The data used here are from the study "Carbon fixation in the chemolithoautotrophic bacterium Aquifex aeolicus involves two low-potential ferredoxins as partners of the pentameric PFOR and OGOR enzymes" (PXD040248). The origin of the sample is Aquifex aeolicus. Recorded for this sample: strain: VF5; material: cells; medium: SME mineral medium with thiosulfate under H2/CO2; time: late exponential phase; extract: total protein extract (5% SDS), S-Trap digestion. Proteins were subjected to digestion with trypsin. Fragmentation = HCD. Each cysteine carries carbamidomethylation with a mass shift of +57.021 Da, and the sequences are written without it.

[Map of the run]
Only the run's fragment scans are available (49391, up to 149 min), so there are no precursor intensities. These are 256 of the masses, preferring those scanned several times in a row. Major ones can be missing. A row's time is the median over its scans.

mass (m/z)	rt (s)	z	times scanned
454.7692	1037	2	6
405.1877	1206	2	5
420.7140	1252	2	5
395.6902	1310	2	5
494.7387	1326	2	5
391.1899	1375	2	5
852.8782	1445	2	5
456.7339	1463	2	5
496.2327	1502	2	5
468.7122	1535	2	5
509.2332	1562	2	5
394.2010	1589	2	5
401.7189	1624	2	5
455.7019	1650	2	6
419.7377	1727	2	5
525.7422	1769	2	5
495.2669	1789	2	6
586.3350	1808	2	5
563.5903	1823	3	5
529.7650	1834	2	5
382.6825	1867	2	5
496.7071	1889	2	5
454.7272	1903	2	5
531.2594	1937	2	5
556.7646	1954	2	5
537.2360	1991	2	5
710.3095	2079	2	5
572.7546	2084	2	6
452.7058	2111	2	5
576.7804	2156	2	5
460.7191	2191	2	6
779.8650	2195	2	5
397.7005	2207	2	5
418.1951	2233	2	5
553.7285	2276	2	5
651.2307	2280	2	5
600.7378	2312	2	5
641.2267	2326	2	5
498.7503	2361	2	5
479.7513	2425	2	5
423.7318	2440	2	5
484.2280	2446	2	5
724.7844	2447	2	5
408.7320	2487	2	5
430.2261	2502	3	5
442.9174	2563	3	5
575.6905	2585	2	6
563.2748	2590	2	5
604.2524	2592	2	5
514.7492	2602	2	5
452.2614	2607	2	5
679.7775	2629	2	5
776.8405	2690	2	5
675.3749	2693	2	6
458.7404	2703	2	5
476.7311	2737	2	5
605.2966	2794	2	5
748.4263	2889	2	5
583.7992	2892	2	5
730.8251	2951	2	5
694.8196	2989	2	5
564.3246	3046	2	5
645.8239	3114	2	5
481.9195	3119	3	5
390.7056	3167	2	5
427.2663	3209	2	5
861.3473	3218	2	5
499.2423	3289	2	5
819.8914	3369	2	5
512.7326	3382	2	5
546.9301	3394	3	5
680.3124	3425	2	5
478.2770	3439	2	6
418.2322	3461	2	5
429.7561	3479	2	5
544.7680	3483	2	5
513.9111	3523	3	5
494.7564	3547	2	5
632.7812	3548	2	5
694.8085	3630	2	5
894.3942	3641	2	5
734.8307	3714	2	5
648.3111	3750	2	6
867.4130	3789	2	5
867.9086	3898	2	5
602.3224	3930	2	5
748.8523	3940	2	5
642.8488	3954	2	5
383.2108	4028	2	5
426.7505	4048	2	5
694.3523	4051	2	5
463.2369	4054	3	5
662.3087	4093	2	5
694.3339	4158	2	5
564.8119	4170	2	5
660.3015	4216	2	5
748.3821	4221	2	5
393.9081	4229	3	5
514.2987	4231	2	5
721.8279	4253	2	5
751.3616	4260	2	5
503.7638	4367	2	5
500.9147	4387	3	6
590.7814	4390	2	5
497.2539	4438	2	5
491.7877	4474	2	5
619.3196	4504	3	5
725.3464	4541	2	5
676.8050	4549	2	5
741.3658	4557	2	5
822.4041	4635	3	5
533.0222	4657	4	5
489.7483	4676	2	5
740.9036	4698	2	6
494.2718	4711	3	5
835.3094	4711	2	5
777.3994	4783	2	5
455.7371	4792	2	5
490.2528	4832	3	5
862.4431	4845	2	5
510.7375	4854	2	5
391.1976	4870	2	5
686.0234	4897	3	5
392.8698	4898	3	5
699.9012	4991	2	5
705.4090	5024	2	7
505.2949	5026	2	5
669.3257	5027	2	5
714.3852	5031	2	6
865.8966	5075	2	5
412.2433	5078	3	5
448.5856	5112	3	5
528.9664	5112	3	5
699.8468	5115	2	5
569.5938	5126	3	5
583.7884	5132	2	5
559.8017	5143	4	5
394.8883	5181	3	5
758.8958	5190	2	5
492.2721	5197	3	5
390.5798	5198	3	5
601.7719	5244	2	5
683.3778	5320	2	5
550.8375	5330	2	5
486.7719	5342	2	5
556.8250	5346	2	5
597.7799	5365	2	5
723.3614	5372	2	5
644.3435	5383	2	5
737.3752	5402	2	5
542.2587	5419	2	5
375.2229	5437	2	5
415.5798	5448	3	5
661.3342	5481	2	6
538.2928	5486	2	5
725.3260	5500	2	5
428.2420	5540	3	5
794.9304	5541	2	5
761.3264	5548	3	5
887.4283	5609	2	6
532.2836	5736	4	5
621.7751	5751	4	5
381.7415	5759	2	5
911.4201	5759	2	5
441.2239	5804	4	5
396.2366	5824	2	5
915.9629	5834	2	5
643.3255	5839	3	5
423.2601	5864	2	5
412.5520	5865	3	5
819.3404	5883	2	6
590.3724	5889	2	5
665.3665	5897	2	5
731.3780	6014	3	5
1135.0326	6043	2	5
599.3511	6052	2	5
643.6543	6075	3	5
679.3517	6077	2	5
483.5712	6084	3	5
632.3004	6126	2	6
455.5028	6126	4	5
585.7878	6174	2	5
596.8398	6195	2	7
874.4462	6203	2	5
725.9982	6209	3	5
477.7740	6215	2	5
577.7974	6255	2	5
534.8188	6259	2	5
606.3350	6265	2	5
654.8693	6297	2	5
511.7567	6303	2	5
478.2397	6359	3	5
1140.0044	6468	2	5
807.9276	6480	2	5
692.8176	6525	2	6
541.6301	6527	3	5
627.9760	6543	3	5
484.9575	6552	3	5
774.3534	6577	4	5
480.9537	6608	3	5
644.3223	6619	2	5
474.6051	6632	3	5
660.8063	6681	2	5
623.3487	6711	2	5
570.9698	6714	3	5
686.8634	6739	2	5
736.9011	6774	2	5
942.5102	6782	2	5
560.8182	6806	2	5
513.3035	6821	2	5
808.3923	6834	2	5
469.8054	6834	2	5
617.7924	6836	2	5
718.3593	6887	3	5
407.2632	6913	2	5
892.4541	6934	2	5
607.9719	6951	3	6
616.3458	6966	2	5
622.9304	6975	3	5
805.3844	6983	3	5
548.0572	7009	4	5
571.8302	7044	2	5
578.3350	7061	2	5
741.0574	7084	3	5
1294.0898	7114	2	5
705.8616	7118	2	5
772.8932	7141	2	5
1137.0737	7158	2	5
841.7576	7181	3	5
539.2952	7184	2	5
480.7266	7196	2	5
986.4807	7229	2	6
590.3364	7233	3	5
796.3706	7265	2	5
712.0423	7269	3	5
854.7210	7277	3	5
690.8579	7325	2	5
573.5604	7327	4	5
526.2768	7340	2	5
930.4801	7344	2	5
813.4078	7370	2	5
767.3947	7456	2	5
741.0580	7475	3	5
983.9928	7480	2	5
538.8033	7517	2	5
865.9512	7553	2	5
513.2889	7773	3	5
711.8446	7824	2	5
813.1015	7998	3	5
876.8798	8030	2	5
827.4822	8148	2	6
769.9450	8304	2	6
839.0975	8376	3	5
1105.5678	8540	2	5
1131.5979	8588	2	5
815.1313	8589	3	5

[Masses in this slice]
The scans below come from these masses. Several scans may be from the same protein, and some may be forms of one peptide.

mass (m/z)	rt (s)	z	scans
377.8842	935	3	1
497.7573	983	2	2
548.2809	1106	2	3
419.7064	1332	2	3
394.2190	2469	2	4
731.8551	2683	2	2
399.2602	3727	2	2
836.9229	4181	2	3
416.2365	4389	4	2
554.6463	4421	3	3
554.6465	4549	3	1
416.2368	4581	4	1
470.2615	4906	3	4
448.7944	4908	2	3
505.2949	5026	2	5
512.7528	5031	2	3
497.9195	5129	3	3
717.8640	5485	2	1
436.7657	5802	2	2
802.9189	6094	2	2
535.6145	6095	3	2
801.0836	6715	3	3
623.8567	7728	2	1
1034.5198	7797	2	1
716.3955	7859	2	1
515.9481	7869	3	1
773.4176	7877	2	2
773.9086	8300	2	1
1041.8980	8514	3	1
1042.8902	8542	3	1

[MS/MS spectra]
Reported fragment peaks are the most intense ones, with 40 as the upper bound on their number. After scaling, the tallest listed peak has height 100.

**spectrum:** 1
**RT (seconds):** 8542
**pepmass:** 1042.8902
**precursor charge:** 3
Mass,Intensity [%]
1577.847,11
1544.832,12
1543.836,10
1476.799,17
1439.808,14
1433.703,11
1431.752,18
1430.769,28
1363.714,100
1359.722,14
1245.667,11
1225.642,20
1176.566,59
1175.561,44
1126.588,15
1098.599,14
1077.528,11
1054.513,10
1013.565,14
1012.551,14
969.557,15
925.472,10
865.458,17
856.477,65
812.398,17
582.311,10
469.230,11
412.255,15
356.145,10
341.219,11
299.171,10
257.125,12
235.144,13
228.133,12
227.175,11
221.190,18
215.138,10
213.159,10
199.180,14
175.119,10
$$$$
Explained peaks: 856.477 is y7; 969.557 is y8 +I; 1098.599 is y9 +E; 1245.667 is y10 +F; 1359.722 is y11 +N; 1430.769 is y12 +A; 1543.836 is y13 +I; 227.175 is b2 +LL; 341.219 is b3 +N; 412.255 is b4 +A; 1225.642 is b11; 199.180 is a2; 299.171 is int LNA; 356.145 is int PEE; 469.230 is int EIPE; 582.311 is int PEEIL; 1544.832 is y13 iso1
Hits:
* LLNALEELDDVQQVIANFEIPEEILQK with an M+3 precursor, good, 90%

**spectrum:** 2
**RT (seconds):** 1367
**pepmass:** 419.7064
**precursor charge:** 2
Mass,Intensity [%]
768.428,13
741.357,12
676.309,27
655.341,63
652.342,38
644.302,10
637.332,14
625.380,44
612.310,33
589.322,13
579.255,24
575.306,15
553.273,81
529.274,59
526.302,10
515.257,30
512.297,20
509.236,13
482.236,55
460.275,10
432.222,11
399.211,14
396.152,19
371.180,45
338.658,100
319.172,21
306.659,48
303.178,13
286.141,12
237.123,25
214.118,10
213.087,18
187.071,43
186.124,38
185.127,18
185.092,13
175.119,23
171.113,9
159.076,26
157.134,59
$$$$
Explained peaks: 175.119 is y1 +R; 319.172 is y3 +SG; 482.236 is y4 +Y; 553.273 is y5 +A; 652.342 is y6 +V; 187.071 is b2 +GE; 286.141 is b3 +V; 159.076 is a2
Hits:
* GEVAYSGR, firm, 99%

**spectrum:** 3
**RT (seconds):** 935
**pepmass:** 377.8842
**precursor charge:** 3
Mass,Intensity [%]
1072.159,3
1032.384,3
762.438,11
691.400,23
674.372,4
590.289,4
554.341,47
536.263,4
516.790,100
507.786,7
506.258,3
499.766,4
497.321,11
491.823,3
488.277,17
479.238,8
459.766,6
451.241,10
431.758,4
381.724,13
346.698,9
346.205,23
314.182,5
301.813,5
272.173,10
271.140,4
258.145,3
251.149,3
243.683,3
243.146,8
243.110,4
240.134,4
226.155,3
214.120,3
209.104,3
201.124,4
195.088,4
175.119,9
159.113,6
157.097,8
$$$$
Explained peaks: 175.119 is y1 +R; 272.173 is y2 +P; 497.321 is y4 +PK; 554.341 is y5 +G; 691.400 is y6 +H; 346.205 is y6^2; 762.438 is y7 +A; 381.724 is y7^2; 459.766 is y9^2 +GV; 488.277 is y10^2 +G; 516.790 is y11^2 +G; 157.097 is b2 +VG; 214.120 is b3 +G; 271.140 is b4 +G; 674.372 is y6-NH3; 243.146 is a4; 195.088 is int HG; 209.104 is int AH; 226.155 is int PK
Hits:
* VGGGVAHGPKPR, firm, 99%

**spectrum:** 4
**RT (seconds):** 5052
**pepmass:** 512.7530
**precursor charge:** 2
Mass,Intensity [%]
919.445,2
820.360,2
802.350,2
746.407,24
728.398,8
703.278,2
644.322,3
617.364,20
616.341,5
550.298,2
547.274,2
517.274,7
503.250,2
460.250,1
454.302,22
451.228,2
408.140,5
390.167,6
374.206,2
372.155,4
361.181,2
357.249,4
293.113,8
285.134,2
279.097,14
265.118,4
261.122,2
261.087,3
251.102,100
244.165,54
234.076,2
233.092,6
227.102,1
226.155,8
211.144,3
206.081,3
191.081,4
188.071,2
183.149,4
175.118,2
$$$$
Explained peaks: 244.165 is y2 +PK; 357.249 is y3 +L; 454.302 is y4 +P; 617.364 is y5 +Y; 746.407 is y6 +E; 279.097 is b2 +DY; 408.140 is b3 +E; 226.155 is y2-H2O; 728.398 is y6-H2O; 261.087 is b2-H2O; 251.102 is a2; 183.149 is int PL-CO; 211.144 is int PL; 261.122 is int YP; 265.118 is int YE-CO; 293.113 is int YE; 372.155 is int EYP-H2O; 374.206 is int YPL; 390.167 is int EYP; 503.250 is int EYPL
Hits:
* DYEYPLPK, firm, 99%

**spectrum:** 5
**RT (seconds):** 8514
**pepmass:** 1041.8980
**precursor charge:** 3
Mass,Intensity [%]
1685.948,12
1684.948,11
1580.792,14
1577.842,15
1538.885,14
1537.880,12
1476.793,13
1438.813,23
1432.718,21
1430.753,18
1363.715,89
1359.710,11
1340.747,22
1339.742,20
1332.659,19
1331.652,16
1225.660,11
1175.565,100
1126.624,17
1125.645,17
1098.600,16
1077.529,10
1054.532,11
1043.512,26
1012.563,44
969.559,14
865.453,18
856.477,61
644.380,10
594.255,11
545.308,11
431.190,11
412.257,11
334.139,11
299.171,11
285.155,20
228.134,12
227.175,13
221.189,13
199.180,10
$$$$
Explained peaks: 856.477 is y7; 969.559 is y8 +I; 1098.600 is y9 +E; 1359.710 is y11 +NF; 1430.753 is y12 +A; 227.175 is b2 +LL; 412.257 is b4 +NA; 199.180 is a2; 299.171 is int LNA
Hits:
* LLNALEELDDVQQVIANFEIPEEILQK, good, 90%

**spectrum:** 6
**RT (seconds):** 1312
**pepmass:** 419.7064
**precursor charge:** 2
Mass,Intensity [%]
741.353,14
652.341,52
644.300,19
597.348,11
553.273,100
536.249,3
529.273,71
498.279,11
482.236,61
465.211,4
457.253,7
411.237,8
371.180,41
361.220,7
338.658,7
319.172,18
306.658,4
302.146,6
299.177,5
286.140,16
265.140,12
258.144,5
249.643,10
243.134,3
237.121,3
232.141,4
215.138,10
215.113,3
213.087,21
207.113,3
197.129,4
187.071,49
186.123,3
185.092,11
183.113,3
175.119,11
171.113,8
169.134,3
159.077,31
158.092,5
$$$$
The same precursor as scan 2. The peaks in common include scan 2's b2, b3, y1, y3, y4, y5 and y6.
Explained peaks: 175.119 is y1 +R; 232.141 is y2 +G; 319.172 is y3 +S; 482.236 is y4 +Y; 553.273 is y5 +A; 652.341 is y6 +V; 187.071 is b2 +GE; 286.140 is b3 +V; 158.092 is y1-NH3; 215.113 is y2-NH3; 302.146 is y3-NH3; 465.211 is y4-NH3; 536.249 is y5-NH3; 159.077 is a2; 258.144 is a3; 171.113 is int VA
Hits:
* GEVAYSGR, firm, 99%

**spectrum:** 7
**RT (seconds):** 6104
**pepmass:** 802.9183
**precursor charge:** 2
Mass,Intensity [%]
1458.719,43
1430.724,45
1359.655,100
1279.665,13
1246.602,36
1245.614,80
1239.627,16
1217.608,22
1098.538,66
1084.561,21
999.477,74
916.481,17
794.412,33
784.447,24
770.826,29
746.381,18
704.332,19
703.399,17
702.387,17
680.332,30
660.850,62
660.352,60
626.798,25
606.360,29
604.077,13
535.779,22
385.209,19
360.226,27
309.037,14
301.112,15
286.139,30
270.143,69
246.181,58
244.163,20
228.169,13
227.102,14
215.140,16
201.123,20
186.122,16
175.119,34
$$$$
Explained peaks: 246.181 is y2 +VK; 360.226 is y3 +N; 606.360 is y5 +VF; 660.352 is y11^2; 746.381 is y13^2 +GD; 286.139 is b3 +IGD; 385.209 is b4 +V; 999.477 is b9; 1098.538 is b10 +V; 1245.614 is b11 +F; 1359.655 is b12 +N; 680.332 is b12^2; 1458.719 is b13 +V; 228.169 is y2-H2O; 1430.724 is a13; 794.412 is p-NH3^2; 660.850 is y11^2 iso1
Hits:
* IGDVEVRDDVFNVK, firm, 99%

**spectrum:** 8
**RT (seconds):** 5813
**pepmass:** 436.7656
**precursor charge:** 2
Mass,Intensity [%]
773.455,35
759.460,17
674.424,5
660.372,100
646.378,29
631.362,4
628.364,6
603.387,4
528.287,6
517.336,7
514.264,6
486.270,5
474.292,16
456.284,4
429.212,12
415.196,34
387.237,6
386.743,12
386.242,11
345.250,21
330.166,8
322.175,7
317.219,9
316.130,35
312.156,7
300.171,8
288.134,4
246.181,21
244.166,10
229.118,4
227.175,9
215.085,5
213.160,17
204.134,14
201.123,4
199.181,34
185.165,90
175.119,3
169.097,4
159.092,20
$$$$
Explained peaks: 246.181 is y2 +VK; 345.250 is y3 +V; 474.292 is y4 +E; 660.372 is y5 +W; 773.455 is y6 +L; 213.160 is b2 +VL; 528.287 is b4 +WE; 456.284 is y4-H2O; 322.175 is y5-NH3^2; 185.165 is a2; 201.123 is int EV-CO; 229.118 is int EV; 288.134 is int WE-CO; 300.171 is int LW; 316.130 is int WE; 415.196 is int WEV; 429.212 is int LWE; 514.264 is int WEVV; 159.092 is imm. W
Hits:
* VLWEVVK, firm, 99%

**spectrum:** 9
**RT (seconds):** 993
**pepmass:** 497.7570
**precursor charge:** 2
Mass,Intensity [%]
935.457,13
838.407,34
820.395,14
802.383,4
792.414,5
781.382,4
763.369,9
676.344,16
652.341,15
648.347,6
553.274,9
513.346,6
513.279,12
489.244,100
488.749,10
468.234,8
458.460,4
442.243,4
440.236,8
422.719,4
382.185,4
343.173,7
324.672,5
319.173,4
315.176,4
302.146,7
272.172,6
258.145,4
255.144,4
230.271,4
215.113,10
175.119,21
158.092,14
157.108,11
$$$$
Against scan 2, this peptide measures about 156.10 Da heavier. Shared peaks include scan 2's y1, y3, y5 and y6. Shifted by that mass: scan 2's b2 to 343.173 (b3 here), b3 to 442.243 (b4 here).
Explained peaks: 175.119 is y1 +R; 319.173 is y3 +SG; 553.274 is y5 +AY; 652.341 is y6 +V; 781.382 is y7 +E; 838.407 is y8 +G; 343.173 is b3 +RGE; 442.243 is b4 +V; 513.279 is b5 +A; 676.344 is b6 +Y; 763.369 is b7 +S; 820.395 is b8 +G; 157.108 is y1-H2O; 158.092 is y1-NH3; 215.113 is y2-NH3; 302.146 is y3-NH3; 802.383 is b8-H2O; 315.176 is a3; 648.347 is a6; 488.749 is p-H2O^2; 489.244 is p-NH3^2
Hits:
* RGEVAYSGR, firm, 99%

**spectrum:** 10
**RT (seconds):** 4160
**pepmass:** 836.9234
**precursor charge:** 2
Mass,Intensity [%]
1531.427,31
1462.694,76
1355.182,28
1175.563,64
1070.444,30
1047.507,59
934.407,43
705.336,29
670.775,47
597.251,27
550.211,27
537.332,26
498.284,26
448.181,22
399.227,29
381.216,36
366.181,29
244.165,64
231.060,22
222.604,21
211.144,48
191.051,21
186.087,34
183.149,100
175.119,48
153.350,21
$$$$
Explained peaks: 705.336 is y6; 934.407 is y8 +ND; 1047.507 is y9 +I; 1175.563 is y10 +Q; 1462.694 is y13 +STV; 211.144 is b2 +PI; 399.227 is b4 +ST; 498.284 is b5 +V; 381.216 is b4-H2O; 183.149 is a2
Hits:
* PISTVQINDEETAQK, good, 90%

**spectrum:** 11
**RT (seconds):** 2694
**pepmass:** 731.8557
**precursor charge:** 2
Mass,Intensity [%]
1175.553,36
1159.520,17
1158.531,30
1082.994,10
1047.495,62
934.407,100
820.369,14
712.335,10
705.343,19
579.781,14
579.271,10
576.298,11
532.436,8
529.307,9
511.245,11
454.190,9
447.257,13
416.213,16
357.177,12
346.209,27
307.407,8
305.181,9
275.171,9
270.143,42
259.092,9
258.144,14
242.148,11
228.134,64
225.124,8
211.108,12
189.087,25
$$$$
Against scan 10, this peptide measures about 210.14 Da lighter. The peaks in common include scan 10's y6, y8, y9 and y10. Shifted by that mass: scan 10's b4 to 189.087 (b2 here).
Explained peaks: 275.171 is y2 +QK; 346.209 is y3 +A; 447.257 is y4 +T; 576.298 is y5 +E; 705.343 is y6 +E; 820.369 is y7 +D; 934.407 is y8 +N; 1047.495 is y9 +I; 1175.553 is y10 +Q; 189.087 is b2 +ST; 416.213 is b4 +VQ; 258.144 is y2-NH3; 1158.531 is y10-NH3; 579.271 is y10-H2O^2; 270.143 is b3-H2O; 228.134 is int VQ; 242.148 is int QI; 259.092 is int EE
Hits:
* STVQINDEETAQK, firm, 99%

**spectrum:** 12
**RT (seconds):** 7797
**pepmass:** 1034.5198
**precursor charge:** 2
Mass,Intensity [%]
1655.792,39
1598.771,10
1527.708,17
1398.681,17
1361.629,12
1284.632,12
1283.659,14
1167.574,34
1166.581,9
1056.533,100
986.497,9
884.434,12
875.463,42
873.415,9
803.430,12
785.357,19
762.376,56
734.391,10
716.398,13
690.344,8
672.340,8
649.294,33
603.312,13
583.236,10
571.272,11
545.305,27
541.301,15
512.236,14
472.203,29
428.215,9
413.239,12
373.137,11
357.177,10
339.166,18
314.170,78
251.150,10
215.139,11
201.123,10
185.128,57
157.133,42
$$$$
Explained peaks: 545.305 is y4; 1056.533 is y9; 1283.659 is y11 +VQ; 1398.681 is y12 +D; 1527.708 is y13 +E; 1598.771 is y14 +A; 1655.792 is y15 +G; 185.128 is b2 +AI; 314.170 is b3 +E; 413.239 is b4 +V; 541.301 is b6 +GA; 785.357 is b8 +ED; 884.434 is b9 +V; 1166.581 is b12 +QPG; 1167.574 is y10-NH3; 157.133 is a2; 251.150 is int HI; 357.177 is int EVGA; 373.137 is int GAED; 472.203 is int EDVQ; 512.236 is int PGEEV; 649.294 is int PGEEVH
Hits:
* AIEVGAEDVQPGEEVHIIY, firm, 99%

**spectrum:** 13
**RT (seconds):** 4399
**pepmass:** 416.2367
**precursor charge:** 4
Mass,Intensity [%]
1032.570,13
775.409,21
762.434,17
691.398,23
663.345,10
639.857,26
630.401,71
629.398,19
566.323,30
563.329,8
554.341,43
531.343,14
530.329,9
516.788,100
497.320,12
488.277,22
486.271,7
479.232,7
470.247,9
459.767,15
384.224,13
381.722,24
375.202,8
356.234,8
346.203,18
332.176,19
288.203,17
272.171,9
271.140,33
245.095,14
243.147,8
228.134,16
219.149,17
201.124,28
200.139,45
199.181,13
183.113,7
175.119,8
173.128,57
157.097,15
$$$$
Compared with scan 3, the neutral mass is about 530.29 Da heavier. Shared peaks include scan 3's y5, y6, y6^2, y7, y7^2, y9^2, y10^2 and y11^2.
Explained peaks: 175.119 is y1 +R; 272.171 is y2 +P; 497.320 is y4 +PK; 554.341 is y5 +G; 691.398 is y6 +H; 346.203 is y6^2; 762.434 is y7 +A; 381.722 is y7^2; 459.767 is y9^2 +GV; 488.277 is y10^2 +G; 1032.570 is y11 +G; 516.788 is y11^2; 566.323 is y12^2 +V; 639.857 is y13^2 +F; 157.097 is b2 +GV; 271.140 is b3 +N; 384.224 is b4 +I; 243.147 is a3; 200.139 is int NI-CO; 228.134 is int NI; 375.202 is int NIF
Hits:
* GVNIFVGGGVAHGPKPR, firm, 99%

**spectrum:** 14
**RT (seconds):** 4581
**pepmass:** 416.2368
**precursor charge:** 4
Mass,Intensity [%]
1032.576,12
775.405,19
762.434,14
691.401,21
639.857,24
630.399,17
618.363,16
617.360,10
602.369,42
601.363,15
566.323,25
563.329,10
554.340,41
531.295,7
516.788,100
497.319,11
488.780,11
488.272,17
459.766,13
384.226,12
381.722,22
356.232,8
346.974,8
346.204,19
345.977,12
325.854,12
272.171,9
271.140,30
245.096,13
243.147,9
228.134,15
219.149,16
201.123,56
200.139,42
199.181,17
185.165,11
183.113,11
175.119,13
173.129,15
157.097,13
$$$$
Same precursor as scan 13, but 3 min later. Recurring here: that scan's y7, y7^2, y9^2, y10^2, y11, y11^2, y12^2 and y13^2.
Explained peaks: 175.119 is y1 +R; 272.171 is y2 +P; 497.319 is y4 +PK; 554.340 is y5 +G; 691.401 is y6 +H; 346.204 is y6^2; 762.434 is y7 +A; 381.722 is y7^2; 459.766 is y9^2 +GV; 488.272 is y10^2 +G; 325.854 is y10^3; 1032.576 is y11 +G; 516.788 is y11^2; 566.323 is y12^2 +V; 639.857 is y13^2 +F; 157.097 is b2 +GV; 271.140 is b3 +N; 384.226 is b4 +I; 531.295 is b5 +F; 243.147 is a3; 200.139 is int NI-CO; 228.134 is int NI
Hits:
* GVNIFVGGGVAHGPKPR, firm, 99%

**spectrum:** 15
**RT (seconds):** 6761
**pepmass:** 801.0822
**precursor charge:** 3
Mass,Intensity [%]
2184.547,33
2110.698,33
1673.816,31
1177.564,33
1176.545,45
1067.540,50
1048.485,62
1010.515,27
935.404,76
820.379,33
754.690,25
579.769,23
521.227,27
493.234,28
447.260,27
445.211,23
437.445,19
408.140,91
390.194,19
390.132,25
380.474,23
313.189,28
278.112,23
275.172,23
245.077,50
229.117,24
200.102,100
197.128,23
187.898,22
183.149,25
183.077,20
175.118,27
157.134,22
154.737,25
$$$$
Compared with scan 11, this peptide measures about 938.53 Da heavier. Shared peaks include that scan's y2, y4 and y7.
Explained peaks: 275.172 is y2 +QK; 447.260 is y4 +TA; 820.379 is y7 +DEE; 935.404 is y8 +N(+0.98); 1048.485 is y9 +I; 1176.545 is y10 +Q; 1673.816 is y15; 200.102 is b2 +AQ; 313.189 is b3 +I; 579.769 is y10-H2O^2; 183.077 is b2-NH3; 245.077 is int DE
Hits:
* AQITWKPISTVQIN(+0.98)DEETAQK, good, 90%

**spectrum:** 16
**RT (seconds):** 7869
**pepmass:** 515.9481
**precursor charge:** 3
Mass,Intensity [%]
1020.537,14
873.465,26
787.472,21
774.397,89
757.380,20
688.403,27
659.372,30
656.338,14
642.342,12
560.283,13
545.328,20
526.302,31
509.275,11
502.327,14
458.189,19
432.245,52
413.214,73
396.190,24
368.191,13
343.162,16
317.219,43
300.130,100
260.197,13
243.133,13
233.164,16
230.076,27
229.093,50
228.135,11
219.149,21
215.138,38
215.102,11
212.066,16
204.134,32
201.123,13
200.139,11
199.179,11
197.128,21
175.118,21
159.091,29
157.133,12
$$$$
Explained peaks: 204.134 is y2 +GK; 317.219 is y3 +L; 432.245 is y4 +D; 545.328 is y5 +I; 659.372 is y6 +N; 774.397 is y7 +D; 873.465 is y8 +V; 1020.537 is y9 +F; 229.093 is b2 +NN; 300.130 is b3 +A; 413.214 is b4 +I; 526.302 is b5 +I; 642.342 is y6-NH3; 757.380 is y7-NH3; 212.066 is b2-NH3; 396.190 is b4-NH3; 509.275 is b5-NH3; 656.338 is b6-NH3; 200.139 is int NI-CO; 215.102 is int VD; 228.135 is int NI; 230.076 is int DN; 343.162 is int DNI; 458.189 is int DNID
Hits:
* NNAIIFVDNIDLGK, firm, 99%

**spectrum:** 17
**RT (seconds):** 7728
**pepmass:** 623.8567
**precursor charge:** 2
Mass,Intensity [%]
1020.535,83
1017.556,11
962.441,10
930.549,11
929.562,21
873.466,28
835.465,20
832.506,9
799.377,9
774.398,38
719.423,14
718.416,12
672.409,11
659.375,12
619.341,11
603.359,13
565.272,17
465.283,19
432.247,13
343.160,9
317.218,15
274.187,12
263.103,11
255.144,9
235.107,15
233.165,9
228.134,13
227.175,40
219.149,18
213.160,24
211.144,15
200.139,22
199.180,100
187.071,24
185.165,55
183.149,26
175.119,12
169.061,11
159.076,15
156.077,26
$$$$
Against scan 16, this peptide measures about 299.12 Da lighter. Recurring here: that scan's y3, y4, y6, y7, y8 and y9. Moved by the same mass: scan 16's b5 to 227.175 (b2 here).
Explained peaks: 317.218 is y3 +LGK; 432.247 is y4 +D; 659.375 is y6 +NI; 774.398 is y7 +D; 873.466 is y8 +V; 1020.535 is y9 +F; 227.175 is b2 +II; 199.180 is a2; 343.160 is int DNI
Hits:
* IIFVDNIDLGK, firm, 99%

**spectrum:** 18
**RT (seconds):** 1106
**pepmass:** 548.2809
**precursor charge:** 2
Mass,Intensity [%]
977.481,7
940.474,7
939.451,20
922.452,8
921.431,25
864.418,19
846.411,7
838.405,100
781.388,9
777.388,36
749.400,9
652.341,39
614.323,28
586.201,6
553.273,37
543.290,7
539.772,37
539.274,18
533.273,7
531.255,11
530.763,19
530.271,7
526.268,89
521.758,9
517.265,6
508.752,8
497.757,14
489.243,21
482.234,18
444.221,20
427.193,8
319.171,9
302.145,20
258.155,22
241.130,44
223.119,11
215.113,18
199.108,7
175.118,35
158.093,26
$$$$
Compared with scan 9, the neutral mass is about 101.05 Da heavier. Recurring here: scan 9's y1, y3, y5, y6, y7 and y8. Shifted by that mass: that scan's b3 to 444.221 (b4 here), b4 to 543.290 (b5 here), b5 to 614.323 (b6 here), b6 to 777.388 (b7 here), b7 to 864.418 (b8 here).
Explained peaks: 175.118 is y1 +R; 319.171 is y3 +SG; 482.234 is y4 +Y; 553.273 is y5 +A; 652.341 is y6 +V; 781.388 is y7 +E; 838.405 is y8 +G; 497.757 is y9^2 +R; 258.155 is b2 +TR; 444.221 is b4 +GE; 543.290 is b5 +V; 614.323 is b6 +A; 777.388 is b7 +Y; 864.418 is b8 +S; 921.431 is b9 +G; 158.093 is y1-NH3; 215.113 is y2-NH3; 302.145 is y3-NH3; 977.481 is y9-NH3; 489.243 is y9-NH3^2; 241.130 is b2-NH3; 427.193 is b4-NH3; 526.268 is b5-NH3; 846.411 is b8-H2O; 539.274 is p-H2O^2; 539.772 is p-NH3^2
Hits:
* TRGEVAYSGR, firm, 99%

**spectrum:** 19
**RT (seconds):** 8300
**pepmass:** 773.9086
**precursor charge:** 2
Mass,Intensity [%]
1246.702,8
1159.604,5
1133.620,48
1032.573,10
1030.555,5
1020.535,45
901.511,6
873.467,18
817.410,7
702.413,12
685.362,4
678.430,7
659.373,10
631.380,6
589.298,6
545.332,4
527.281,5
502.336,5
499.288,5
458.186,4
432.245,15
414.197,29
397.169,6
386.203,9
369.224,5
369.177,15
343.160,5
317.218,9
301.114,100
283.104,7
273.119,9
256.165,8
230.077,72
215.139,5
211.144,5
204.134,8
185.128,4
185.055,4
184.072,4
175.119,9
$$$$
Relative to scan 16, the neutral mass is about 0.98 Da heavier. Recurring here: that scan's y2, y3, y4, y5, y6, y8 and y9. Moved by the same mass: that scan's b2 to 230.077, b3 to 301.114, b4 to 414.197, b5 to 527.281.
Explained peaks: 204.134 is y2 +GK; 317.218 is y3 +L; 432.245 is y4 +D; 545.332 is y5 +I; 659.373 is y6 +N; 873.467 is y8 +VD; 1020.535 is y9 +F; 1133.620 is y10 +I; 1246.702 is y11 +I; 230.077 is b2 +NN(+0.98); 301.114 is b3 +A; 414.197 is b4 +I; 527.281 is b5 +I; 283.104 is b3-H2O; 397.169 is b4-NH3; 273.119 is a3; 386.203 is a4; 499.288 is a5; 185.128 is int AI; 343.160 is int DNI; 458.186 is int DNID
Hits:
* NN(+0.98)AIIFVDNIDLGK, fair, 80%
* N(+0.98)NAIIFVDNIDLGK, speculative, 20%

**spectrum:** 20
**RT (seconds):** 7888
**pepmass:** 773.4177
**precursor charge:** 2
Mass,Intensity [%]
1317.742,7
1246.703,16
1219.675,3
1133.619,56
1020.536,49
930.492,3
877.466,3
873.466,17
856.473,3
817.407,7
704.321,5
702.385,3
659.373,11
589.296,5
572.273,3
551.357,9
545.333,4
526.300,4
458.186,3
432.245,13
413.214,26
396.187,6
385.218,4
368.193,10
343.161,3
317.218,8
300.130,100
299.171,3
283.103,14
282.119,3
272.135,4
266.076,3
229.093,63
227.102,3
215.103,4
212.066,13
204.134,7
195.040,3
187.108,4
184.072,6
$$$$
The same neutral mass as scan 16, in a different charge state and at about the same time. Shared peaks include scan 16's b5, y2, y3, y4, y5, y6, y8 and y9.
Explained peaks: 204.134 is y2 +GK; 317.218 is y3 +L; 432.245 is y4 +D; 545.333 is y5 +I; 659.373 is y6 +N; 873.466 is y8 +VD; 1020.536 is y9 +F; 1133.619 is y10 +I; 1246.703 is y11 +I; 1317.742 is y12 +A; 229.093 is b2 +NN; 300.130 is b3 +A; 413.214 is b4 +I; 526.300 is b5 +I; 187.108 is y2-NH3; 212.066 is b2-NH3; 282.119 is b3-H2O; 283.103 is b3-NH3; 396.187 is b4-NH3; 272.135 is a3; 385.218 is a4; 215.103 is int VD; 299.171 is int NAI; 343.161 is int DNI; 458.186 is int DNID
Hits:
* NNAIIFVDNIDLGK, firm, 99%

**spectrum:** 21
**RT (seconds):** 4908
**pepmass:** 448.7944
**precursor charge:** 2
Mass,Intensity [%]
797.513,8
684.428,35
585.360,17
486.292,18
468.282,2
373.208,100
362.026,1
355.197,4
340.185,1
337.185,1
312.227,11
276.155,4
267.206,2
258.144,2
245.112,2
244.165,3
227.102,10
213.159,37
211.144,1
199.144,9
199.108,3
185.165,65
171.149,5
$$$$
Explained peaks: 276.155 is y2 +EK; 373.208 is y3 +P; 486.292 is y4 +I; 585.360 is y5 +V; 684.428 is y6 +V; 797.513 is y7 +L; 213.159 is b2 +VL; 312.227 is b3 +V; 258.144 is y2-H2O; 355.197 is y3-H2O; 468.282 is y4-H2O; 185.165 is a2; 171.149 is int VV-CO; 199.108 is int PE-CO; 199.144 is int VV; 211.144 is int IP; 227.102 is int PE; 340.185 is int IPE
Hits:
* VLVVIPEK, firm, 99%

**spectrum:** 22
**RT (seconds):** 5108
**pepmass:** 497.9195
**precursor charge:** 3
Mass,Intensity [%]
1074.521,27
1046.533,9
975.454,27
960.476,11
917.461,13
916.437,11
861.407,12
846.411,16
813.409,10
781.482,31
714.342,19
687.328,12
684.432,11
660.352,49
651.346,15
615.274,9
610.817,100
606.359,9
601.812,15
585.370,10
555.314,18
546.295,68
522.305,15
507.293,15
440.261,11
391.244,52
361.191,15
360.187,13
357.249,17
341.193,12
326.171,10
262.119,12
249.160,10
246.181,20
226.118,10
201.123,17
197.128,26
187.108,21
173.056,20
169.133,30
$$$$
Against scan 7, the neutral mass is about 113.09 Da lighter. Shared peaks include that scan's y2, y5 and y11^2. Shifted by that mass: that scan's b3 to 173.056 (b2 here).
Explained peaks: 246.181 is y2 +VK; 507.293 is y4 +FN; 606.359 is y5 +V; 546.295 is y9^2; 610.817 is y10^2 +E; 660.352 is y11^2 +V; 173.056 is b2 +GD; 601.812 is y10-H2O^2; 651.346 is y11-H2O^2; 615.274 is b11-NH3^2; 262.119 is int FN
Hits:
* GDVEVRDDVFNVK, firm, 99%

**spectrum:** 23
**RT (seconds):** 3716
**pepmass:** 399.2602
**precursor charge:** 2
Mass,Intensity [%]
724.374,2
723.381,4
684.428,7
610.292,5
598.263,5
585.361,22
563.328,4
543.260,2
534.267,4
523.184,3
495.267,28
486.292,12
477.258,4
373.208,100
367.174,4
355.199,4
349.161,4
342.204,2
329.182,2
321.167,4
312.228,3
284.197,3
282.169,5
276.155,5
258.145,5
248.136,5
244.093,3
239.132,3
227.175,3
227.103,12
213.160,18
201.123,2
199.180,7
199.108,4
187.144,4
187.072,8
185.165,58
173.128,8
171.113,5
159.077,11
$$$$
Compared with scan 21, this peptide measures about 99.07 Da lighter. Recurring here: that scan's y2, y3, y4, y5 and y6. Moved by the same mass: that scan's b3 to 213.160 (b2 here).
Explained peaks: 276.155 is y2 +EK; 373.208 is y3 +P; 486.292 is y4 +I; 585.361 is y5 +V; 684.428 is y6 +V; 213.160 is b2 +LV; 312.228 is b3 +V; 258.145 is y2-H2O; 355.199 is y3-H2O; 185.165 is a2; 199.108 is int PE-CO; 227.103 is int PE
Hits:
* LVVIPEK, firm, 99%

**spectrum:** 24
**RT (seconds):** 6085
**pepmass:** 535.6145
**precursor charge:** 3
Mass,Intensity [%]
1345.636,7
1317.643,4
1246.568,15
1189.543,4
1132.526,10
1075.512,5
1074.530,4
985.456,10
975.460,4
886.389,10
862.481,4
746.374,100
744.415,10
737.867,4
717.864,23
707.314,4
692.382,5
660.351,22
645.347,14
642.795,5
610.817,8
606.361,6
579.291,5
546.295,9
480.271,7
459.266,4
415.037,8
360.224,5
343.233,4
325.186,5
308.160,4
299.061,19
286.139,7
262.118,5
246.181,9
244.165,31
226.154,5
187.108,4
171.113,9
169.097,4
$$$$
The same neutral mass as scan 7, at another charge and at about the same time. Shared peaks include scan 7's b3, y2, y3, y5, y11^2 and y13^2.
Explained peaks: 246.181 is y2 +VK; 360.224 is y3 +N; 606.361 is y5 +VF; 546.295 is y9^2; 610.817 is y10^2 +E; 660.351 is y11^2 +V; 717.864 is y12^2 +D; 746.374 is y13^2 +G; 171.113 is b2 +IG; 286.139 is b3 +D; 737.867 is y13-NH3^2; 262.118 is int FN
Hits:
* IGDVEVRDDVFNVK, firm, 99%

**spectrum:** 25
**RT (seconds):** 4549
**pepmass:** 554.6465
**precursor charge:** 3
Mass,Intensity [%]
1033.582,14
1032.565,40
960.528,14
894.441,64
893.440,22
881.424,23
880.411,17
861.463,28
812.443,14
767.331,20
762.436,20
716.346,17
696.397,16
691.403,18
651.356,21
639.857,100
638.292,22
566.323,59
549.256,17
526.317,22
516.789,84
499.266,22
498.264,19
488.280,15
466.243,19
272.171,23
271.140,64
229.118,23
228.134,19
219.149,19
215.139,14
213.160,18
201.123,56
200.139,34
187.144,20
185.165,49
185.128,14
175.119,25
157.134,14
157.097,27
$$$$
The same neutral mass as scan 13, in a different charge state, but 3 min later. Shared peaks include scan 13's y2, y6, y7, y10^2, y11, y11^2, y12^2 and y13^2.
Explained peaks: 175.119 is y1 +R; 272.171 is y2 +P; 691.403 is y6; 762.436 is y7 +A; 488.280 is y10^2 +GGV; 1032.565 is y11 +G; 516.789 is y11^2; 566.323 is y12^2 +V; 639.857 is y13^2 +F; 696.397 is y14^2 +I; 157.097 is b2 +GV; 271.140 is b3 +N; 200.139 is int NI-CO; 228.134 is int NI
Hits:
* GVNIFVGGGVAHGPKPR, firm, 99%

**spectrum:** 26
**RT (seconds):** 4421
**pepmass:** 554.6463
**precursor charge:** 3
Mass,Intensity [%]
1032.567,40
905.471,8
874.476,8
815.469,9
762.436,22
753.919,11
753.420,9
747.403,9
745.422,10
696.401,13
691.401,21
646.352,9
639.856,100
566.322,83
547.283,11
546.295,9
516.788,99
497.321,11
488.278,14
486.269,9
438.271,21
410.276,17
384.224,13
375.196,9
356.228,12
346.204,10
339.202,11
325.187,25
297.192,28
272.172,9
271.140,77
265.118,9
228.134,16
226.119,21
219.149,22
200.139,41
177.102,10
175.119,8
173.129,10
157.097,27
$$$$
The same precursor as scan 25, but 2 min earlier. The peaks in common include that scan's y6, y7, y10^2, y11, y11^2, y12^2, y13^2 and y14^2.
Explained peaks: 175.119 is y1 +R; 272.172 is y2 +P; 497.321 is y4 +PK; 691.401 is y6 +HG; 346.204 is y6^2; 762.436 is y7 +A; 488.278 is y10^2 +GGV; 1032.567 is y11 +G; 516.788 is y11^2; 566.322 is y12^2 +V; 639.856 is y13^2 +F; 696.401 is y14^2 +I; 753.420 is y15^2 +N; 157.097 is b2 +GV; 271.140 is b3 +N; 384.224 is b4 +I; 356.228 is a4; 200.139 is int NI-CO; 228.134 is int NI; 753.919 is y15^2 iso1
Hits:
* GVNIFVGGGVAHGPKPR, firm, 99%

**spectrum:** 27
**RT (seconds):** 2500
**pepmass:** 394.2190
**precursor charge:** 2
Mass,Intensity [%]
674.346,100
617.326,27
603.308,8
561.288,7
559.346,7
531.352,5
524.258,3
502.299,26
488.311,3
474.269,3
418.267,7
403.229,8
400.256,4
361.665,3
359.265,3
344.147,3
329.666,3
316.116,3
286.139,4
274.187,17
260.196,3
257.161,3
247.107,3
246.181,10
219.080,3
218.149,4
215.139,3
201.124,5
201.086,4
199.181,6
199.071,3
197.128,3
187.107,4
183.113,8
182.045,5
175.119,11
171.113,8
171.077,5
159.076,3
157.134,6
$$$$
Explained peaks: 175.119 is y1 +R; 274.187 is y2 +V; 403.229 is y3 +E; 502.299 is y4 +V; 617.326 is y5 +D; 674.346 is y6 +G; 171.113 is b2 +IG; 286.139 is b3 +D; 257.161 is y2-NH3; 344.147 is int DVE
Hits:
* IGDVEVR, firm, 99%

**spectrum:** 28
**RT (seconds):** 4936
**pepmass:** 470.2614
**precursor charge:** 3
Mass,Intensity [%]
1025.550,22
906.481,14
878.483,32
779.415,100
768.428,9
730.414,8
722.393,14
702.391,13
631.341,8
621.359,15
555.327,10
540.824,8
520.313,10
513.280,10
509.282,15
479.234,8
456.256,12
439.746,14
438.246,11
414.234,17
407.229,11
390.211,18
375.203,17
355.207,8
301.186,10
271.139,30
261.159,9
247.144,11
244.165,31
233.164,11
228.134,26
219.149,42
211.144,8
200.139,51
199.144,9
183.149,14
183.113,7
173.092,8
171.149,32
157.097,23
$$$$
Against scan 26, the neutral mass is about 253.15 Da lighter. The peaks in common include scan 26's b2 and b3. Shifted by that mass, divided by the ion's charge: scan 26's y4 to 244.165 (y2 here), y6 to 438.246 (y4 here), y7 to 509.282 (y5 here), y11 to 779.415 (y9 here), y11^2 to 390.211 (y9^2 here).
Explained peaks: 244.165 is y2 +PK; 301.186 is y3 +G; 438.246 is y4 +H; 509.282 is y5 +A; 722.393 is y8 +GGV; 779.415 is y9 +G; 390.211 is y9^2; 878.483 is y10 +V; 439.746 is y10^2; 1025.550 is y11 +F; 513.280 is y11^2; 157.097 is b2 +GV; 271.139 is b3 +N; 200.139 is int NI-CO; 219.149 is int FV-CO; 228.134 is int NI; 233.164 is int IF-CO; 247.144 is int FV; 261.159 is int IF; 375.203 is int NIF
Hits:
* GVNIFVGGGVAHGPK, firm, 99%

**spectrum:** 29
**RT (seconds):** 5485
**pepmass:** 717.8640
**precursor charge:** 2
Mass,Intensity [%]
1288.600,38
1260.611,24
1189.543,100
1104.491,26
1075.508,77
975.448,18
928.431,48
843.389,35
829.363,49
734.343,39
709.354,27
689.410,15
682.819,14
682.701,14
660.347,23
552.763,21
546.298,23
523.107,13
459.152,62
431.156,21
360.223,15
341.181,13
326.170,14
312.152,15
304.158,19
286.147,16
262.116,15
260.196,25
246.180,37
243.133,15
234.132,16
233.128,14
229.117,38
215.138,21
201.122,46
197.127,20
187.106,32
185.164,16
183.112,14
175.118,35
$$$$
Relative to scan 22, the neutral mass is about 57.02 Da lighter. Recurring here: that scan's y2, y9^2 and y11^2.
Explained peaks: 246.180 is y2 +VK; 360.223 is y3 +N; 546.298 is y9^2; 660.347 is y11^2 +VE; 829.363 is b7; 928.431 is b8 +V; 1075.508 is b9 +F; 1189.543 is b10 +N; 1288.600 is b11 +V; 187.106 is a2; 1260.611 is a11; 709.354 is p-NH3^2; 201.122 is int VE-CO; 229.117 is int VE; 262.116 is int FN
Hits:
* DVEVRDDVFNVK, firm, 99%

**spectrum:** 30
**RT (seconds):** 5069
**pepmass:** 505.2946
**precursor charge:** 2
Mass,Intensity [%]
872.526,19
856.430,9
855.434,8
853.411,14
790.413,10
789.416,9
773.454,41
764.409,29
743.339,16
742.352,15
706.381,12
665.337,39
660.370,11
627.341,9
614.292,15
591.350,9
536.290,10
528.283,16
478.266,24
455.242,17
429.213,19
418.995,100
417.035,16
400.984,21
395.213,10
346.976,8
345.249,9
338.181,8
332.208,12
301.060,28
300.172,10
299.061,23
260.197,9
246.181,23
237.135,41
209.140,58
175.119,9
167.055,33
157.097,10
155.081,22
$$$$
Compared with scan 8, the neutral mass is about 137.06 Da heavier. Shared peaks include that scan's y2, y3, y5 and y6. Moved by the same mass: that scan's b4 to 665.337 (b5 here).
Explained peaks: 246.181 is y2 +VK; 345.249 is y3 +V; 660.370 is y5 +WE; 773.454 is y6 +L; 872.526 is y7 +V; 237.135 is b2 +HV; 665.337 is b5 +LWE; 764.409 is b6 +V; 332.208 is b3-H2O; 209.140 is a2; 429.213 is int LWE; 528.283 is int VLWE
Hits:
* HVLWEVVK, firm, 99%

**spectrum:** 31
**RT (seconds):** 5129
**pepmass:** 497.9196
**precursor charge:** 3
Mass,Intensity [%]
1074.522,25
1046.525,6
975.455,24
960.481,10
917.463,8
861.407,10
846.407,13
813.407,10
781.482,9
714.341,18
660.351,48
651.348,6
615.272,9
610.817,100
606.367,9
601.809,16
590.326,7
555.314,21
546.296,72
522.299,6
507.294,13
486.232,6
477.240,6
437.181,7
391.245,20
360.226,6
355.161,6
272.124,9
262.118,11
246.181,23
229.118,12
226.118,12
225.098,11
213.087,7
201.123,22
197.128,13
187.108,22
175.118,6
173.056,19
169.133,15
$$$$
Same precursor as scan 22 and at about the same time. Shared peaks include scan 22's b2, y2, y4, y5, y9^2, y10^2 and y11^2.
Explained peaks: 246.181 is y2 +VK; 360.226 is y3 +N; 507.294 is y4 +F; 606.367 is y5 +V; 546.296 is y9^2; 610.817 is y10^2 +E; 660.351 is y11^2 +V; 173.056 is b2 +GD; 272.124 is b3 +V; 601.809 is y10-H2O^2; 651.348 is y11-H2O^2; 615.272 is b11-NH3^2; 201.123 is int VE-CO; 229.118 is int VE; 262.118 is int FN; 486.232 is int VRDD
Hits:
* GDVEVRDDVFNVK, firm, 99%

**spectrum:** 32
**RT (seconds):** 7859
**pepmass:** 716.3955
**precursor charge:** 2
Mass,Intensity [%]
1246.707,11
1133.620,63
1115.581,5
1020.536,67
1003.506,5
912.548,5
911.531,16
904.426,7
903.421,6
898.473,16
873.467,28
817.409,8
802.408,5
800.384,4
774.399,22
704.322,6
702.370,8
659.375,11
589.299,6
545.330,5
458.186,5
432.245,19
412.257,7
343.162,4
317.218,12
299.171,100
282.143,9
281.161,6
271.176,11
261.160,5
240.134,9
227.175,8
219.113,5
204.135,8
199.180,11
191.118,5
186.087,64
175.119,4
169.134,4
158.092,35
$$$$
Compared with scan 20, the neutral mass is about 114.04 Da lighter. Recurring here: that scan's y3, y4, y5, y6, y8, y9, y10 and y11. Moved by the same mass: that scan's b3 to 186.087 (b2 here), b4 to 299.171 (b3 here), b5 to 412.257 (b4 here).
Explained peaks: 204.135 is y2 +GK; 317.218 is y3 +L; 432.245 is y4 +D; 545.330 is y5 +I; 659.375 is y6 +N; 774.399 is y7 +D; 873.467 is y8 +V; 1020.536 is y9 +F; 1133.620 is y10 +I; 1246.707 is y11 +I; 186.087 is b2 +NA; 299.171 is b3 +I; 412.257 is b4 +I; 1115.581 is b10; 1003.506 is y9-NH3; 281.161 is b3-H2O; 282.143 is b3-NH3; 158.092 is a2; 271.176 is a3; 199.180 is int II-CO; 227.175 is int II; 261.160 is int IF; 343.162 is int DNI; 458.186 is int DNID
Hits:
* NAIIFVDNIDLGK, firm, 99%

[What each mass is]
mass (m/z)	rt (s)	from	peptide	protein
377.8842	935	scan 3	VGGGVAHGPKPR	rplD
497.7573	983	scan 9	RGEVAYSGR	rplD
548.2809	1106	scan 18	TRGEVAYSGR	rplD
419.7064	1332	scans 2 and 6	GEVAYSGR	rplD
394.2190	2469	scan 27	IGDVEVR	rplD
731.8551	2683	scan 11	STVQINDEETAQK	aq_1575
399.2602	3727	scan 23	LVVIPEK	rplD
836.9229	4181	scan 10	PISTVQINDEETAQK	aq_1575
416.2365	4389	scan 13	GVNIFVGGGVAHGPKPR	rplD
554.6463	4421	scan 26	GVNIFVGGGVAHGPKPR	rplD
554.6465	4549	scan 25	GVNIFVGGGVAHGPKPR	rplD
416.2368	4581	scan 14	GVNIFVGGGVAHGPKPR	rplD
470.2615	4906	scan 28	GVNIFVGGGVAHGPK	rplD
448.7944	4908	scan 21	VLVVIPEK	rplD
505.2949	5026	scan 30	HVLWEVVK	rplD
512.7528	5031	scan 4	DYEYPLPK	rplD
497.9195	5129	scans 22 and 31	GDVEVRDDVFNVK	rplD
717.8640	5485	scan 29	DVEVRDDVFNVK	rplD
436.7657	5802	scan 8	VLWEVVK	rplD
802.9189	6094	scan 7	IGDVEVRDDVFNVK	rplD
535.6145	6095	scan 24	IGDVEVRDDVFNVK	rplD
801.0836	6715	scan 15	AQITWKPISTVQIN(+0.98)DEETAQK	aq_1575
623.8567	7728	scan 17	IIFVDNIDLGK	rplD
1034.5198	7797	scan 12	AIEVGAEDVQPGEEVHIIY	aq_1575
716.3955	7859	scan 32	NAIIFVDNIDLGK	rplD
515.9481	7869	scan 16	NNAIIFVDNIDLGK	rplD
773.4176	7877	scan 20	NNAIIFVDNIDLGK	rplD
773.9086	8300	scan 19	NN(+0.98)AIIFVDNIDLGK (site uncertain)	rplD
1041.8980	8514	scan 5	LLNALEELDDVQQVIANFEIPEEILQK	aq_1575
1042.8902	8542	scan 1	LLNALEELDDVQQVIANFEIPEEILQK with an M+3 precursor	aq_1575

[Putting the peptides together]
- Scans 1, 5, 10, 11, 12 and 15: 5 peptides of Probable transcriptional regulatory protein aq_1575 (aq_1575, O67517). These scans cover residues 156-174, 197-217 and 221-247 of its 249 residues.
- Scans 2, 3, 4, 6, 7, 8, 9, 13, 14, 16, 17, 18, 19, 20, 21, 22, 23, 24, 25, 26, 27, 28, 29, 30, 31 and 32: 18 peptides of Large ribosomal subunit protein uL4 (rplD, O66432). These scans cover residues 3-16, 20-27, 42-51, 68-92, 109-122 and 143-150 of its 199 residues.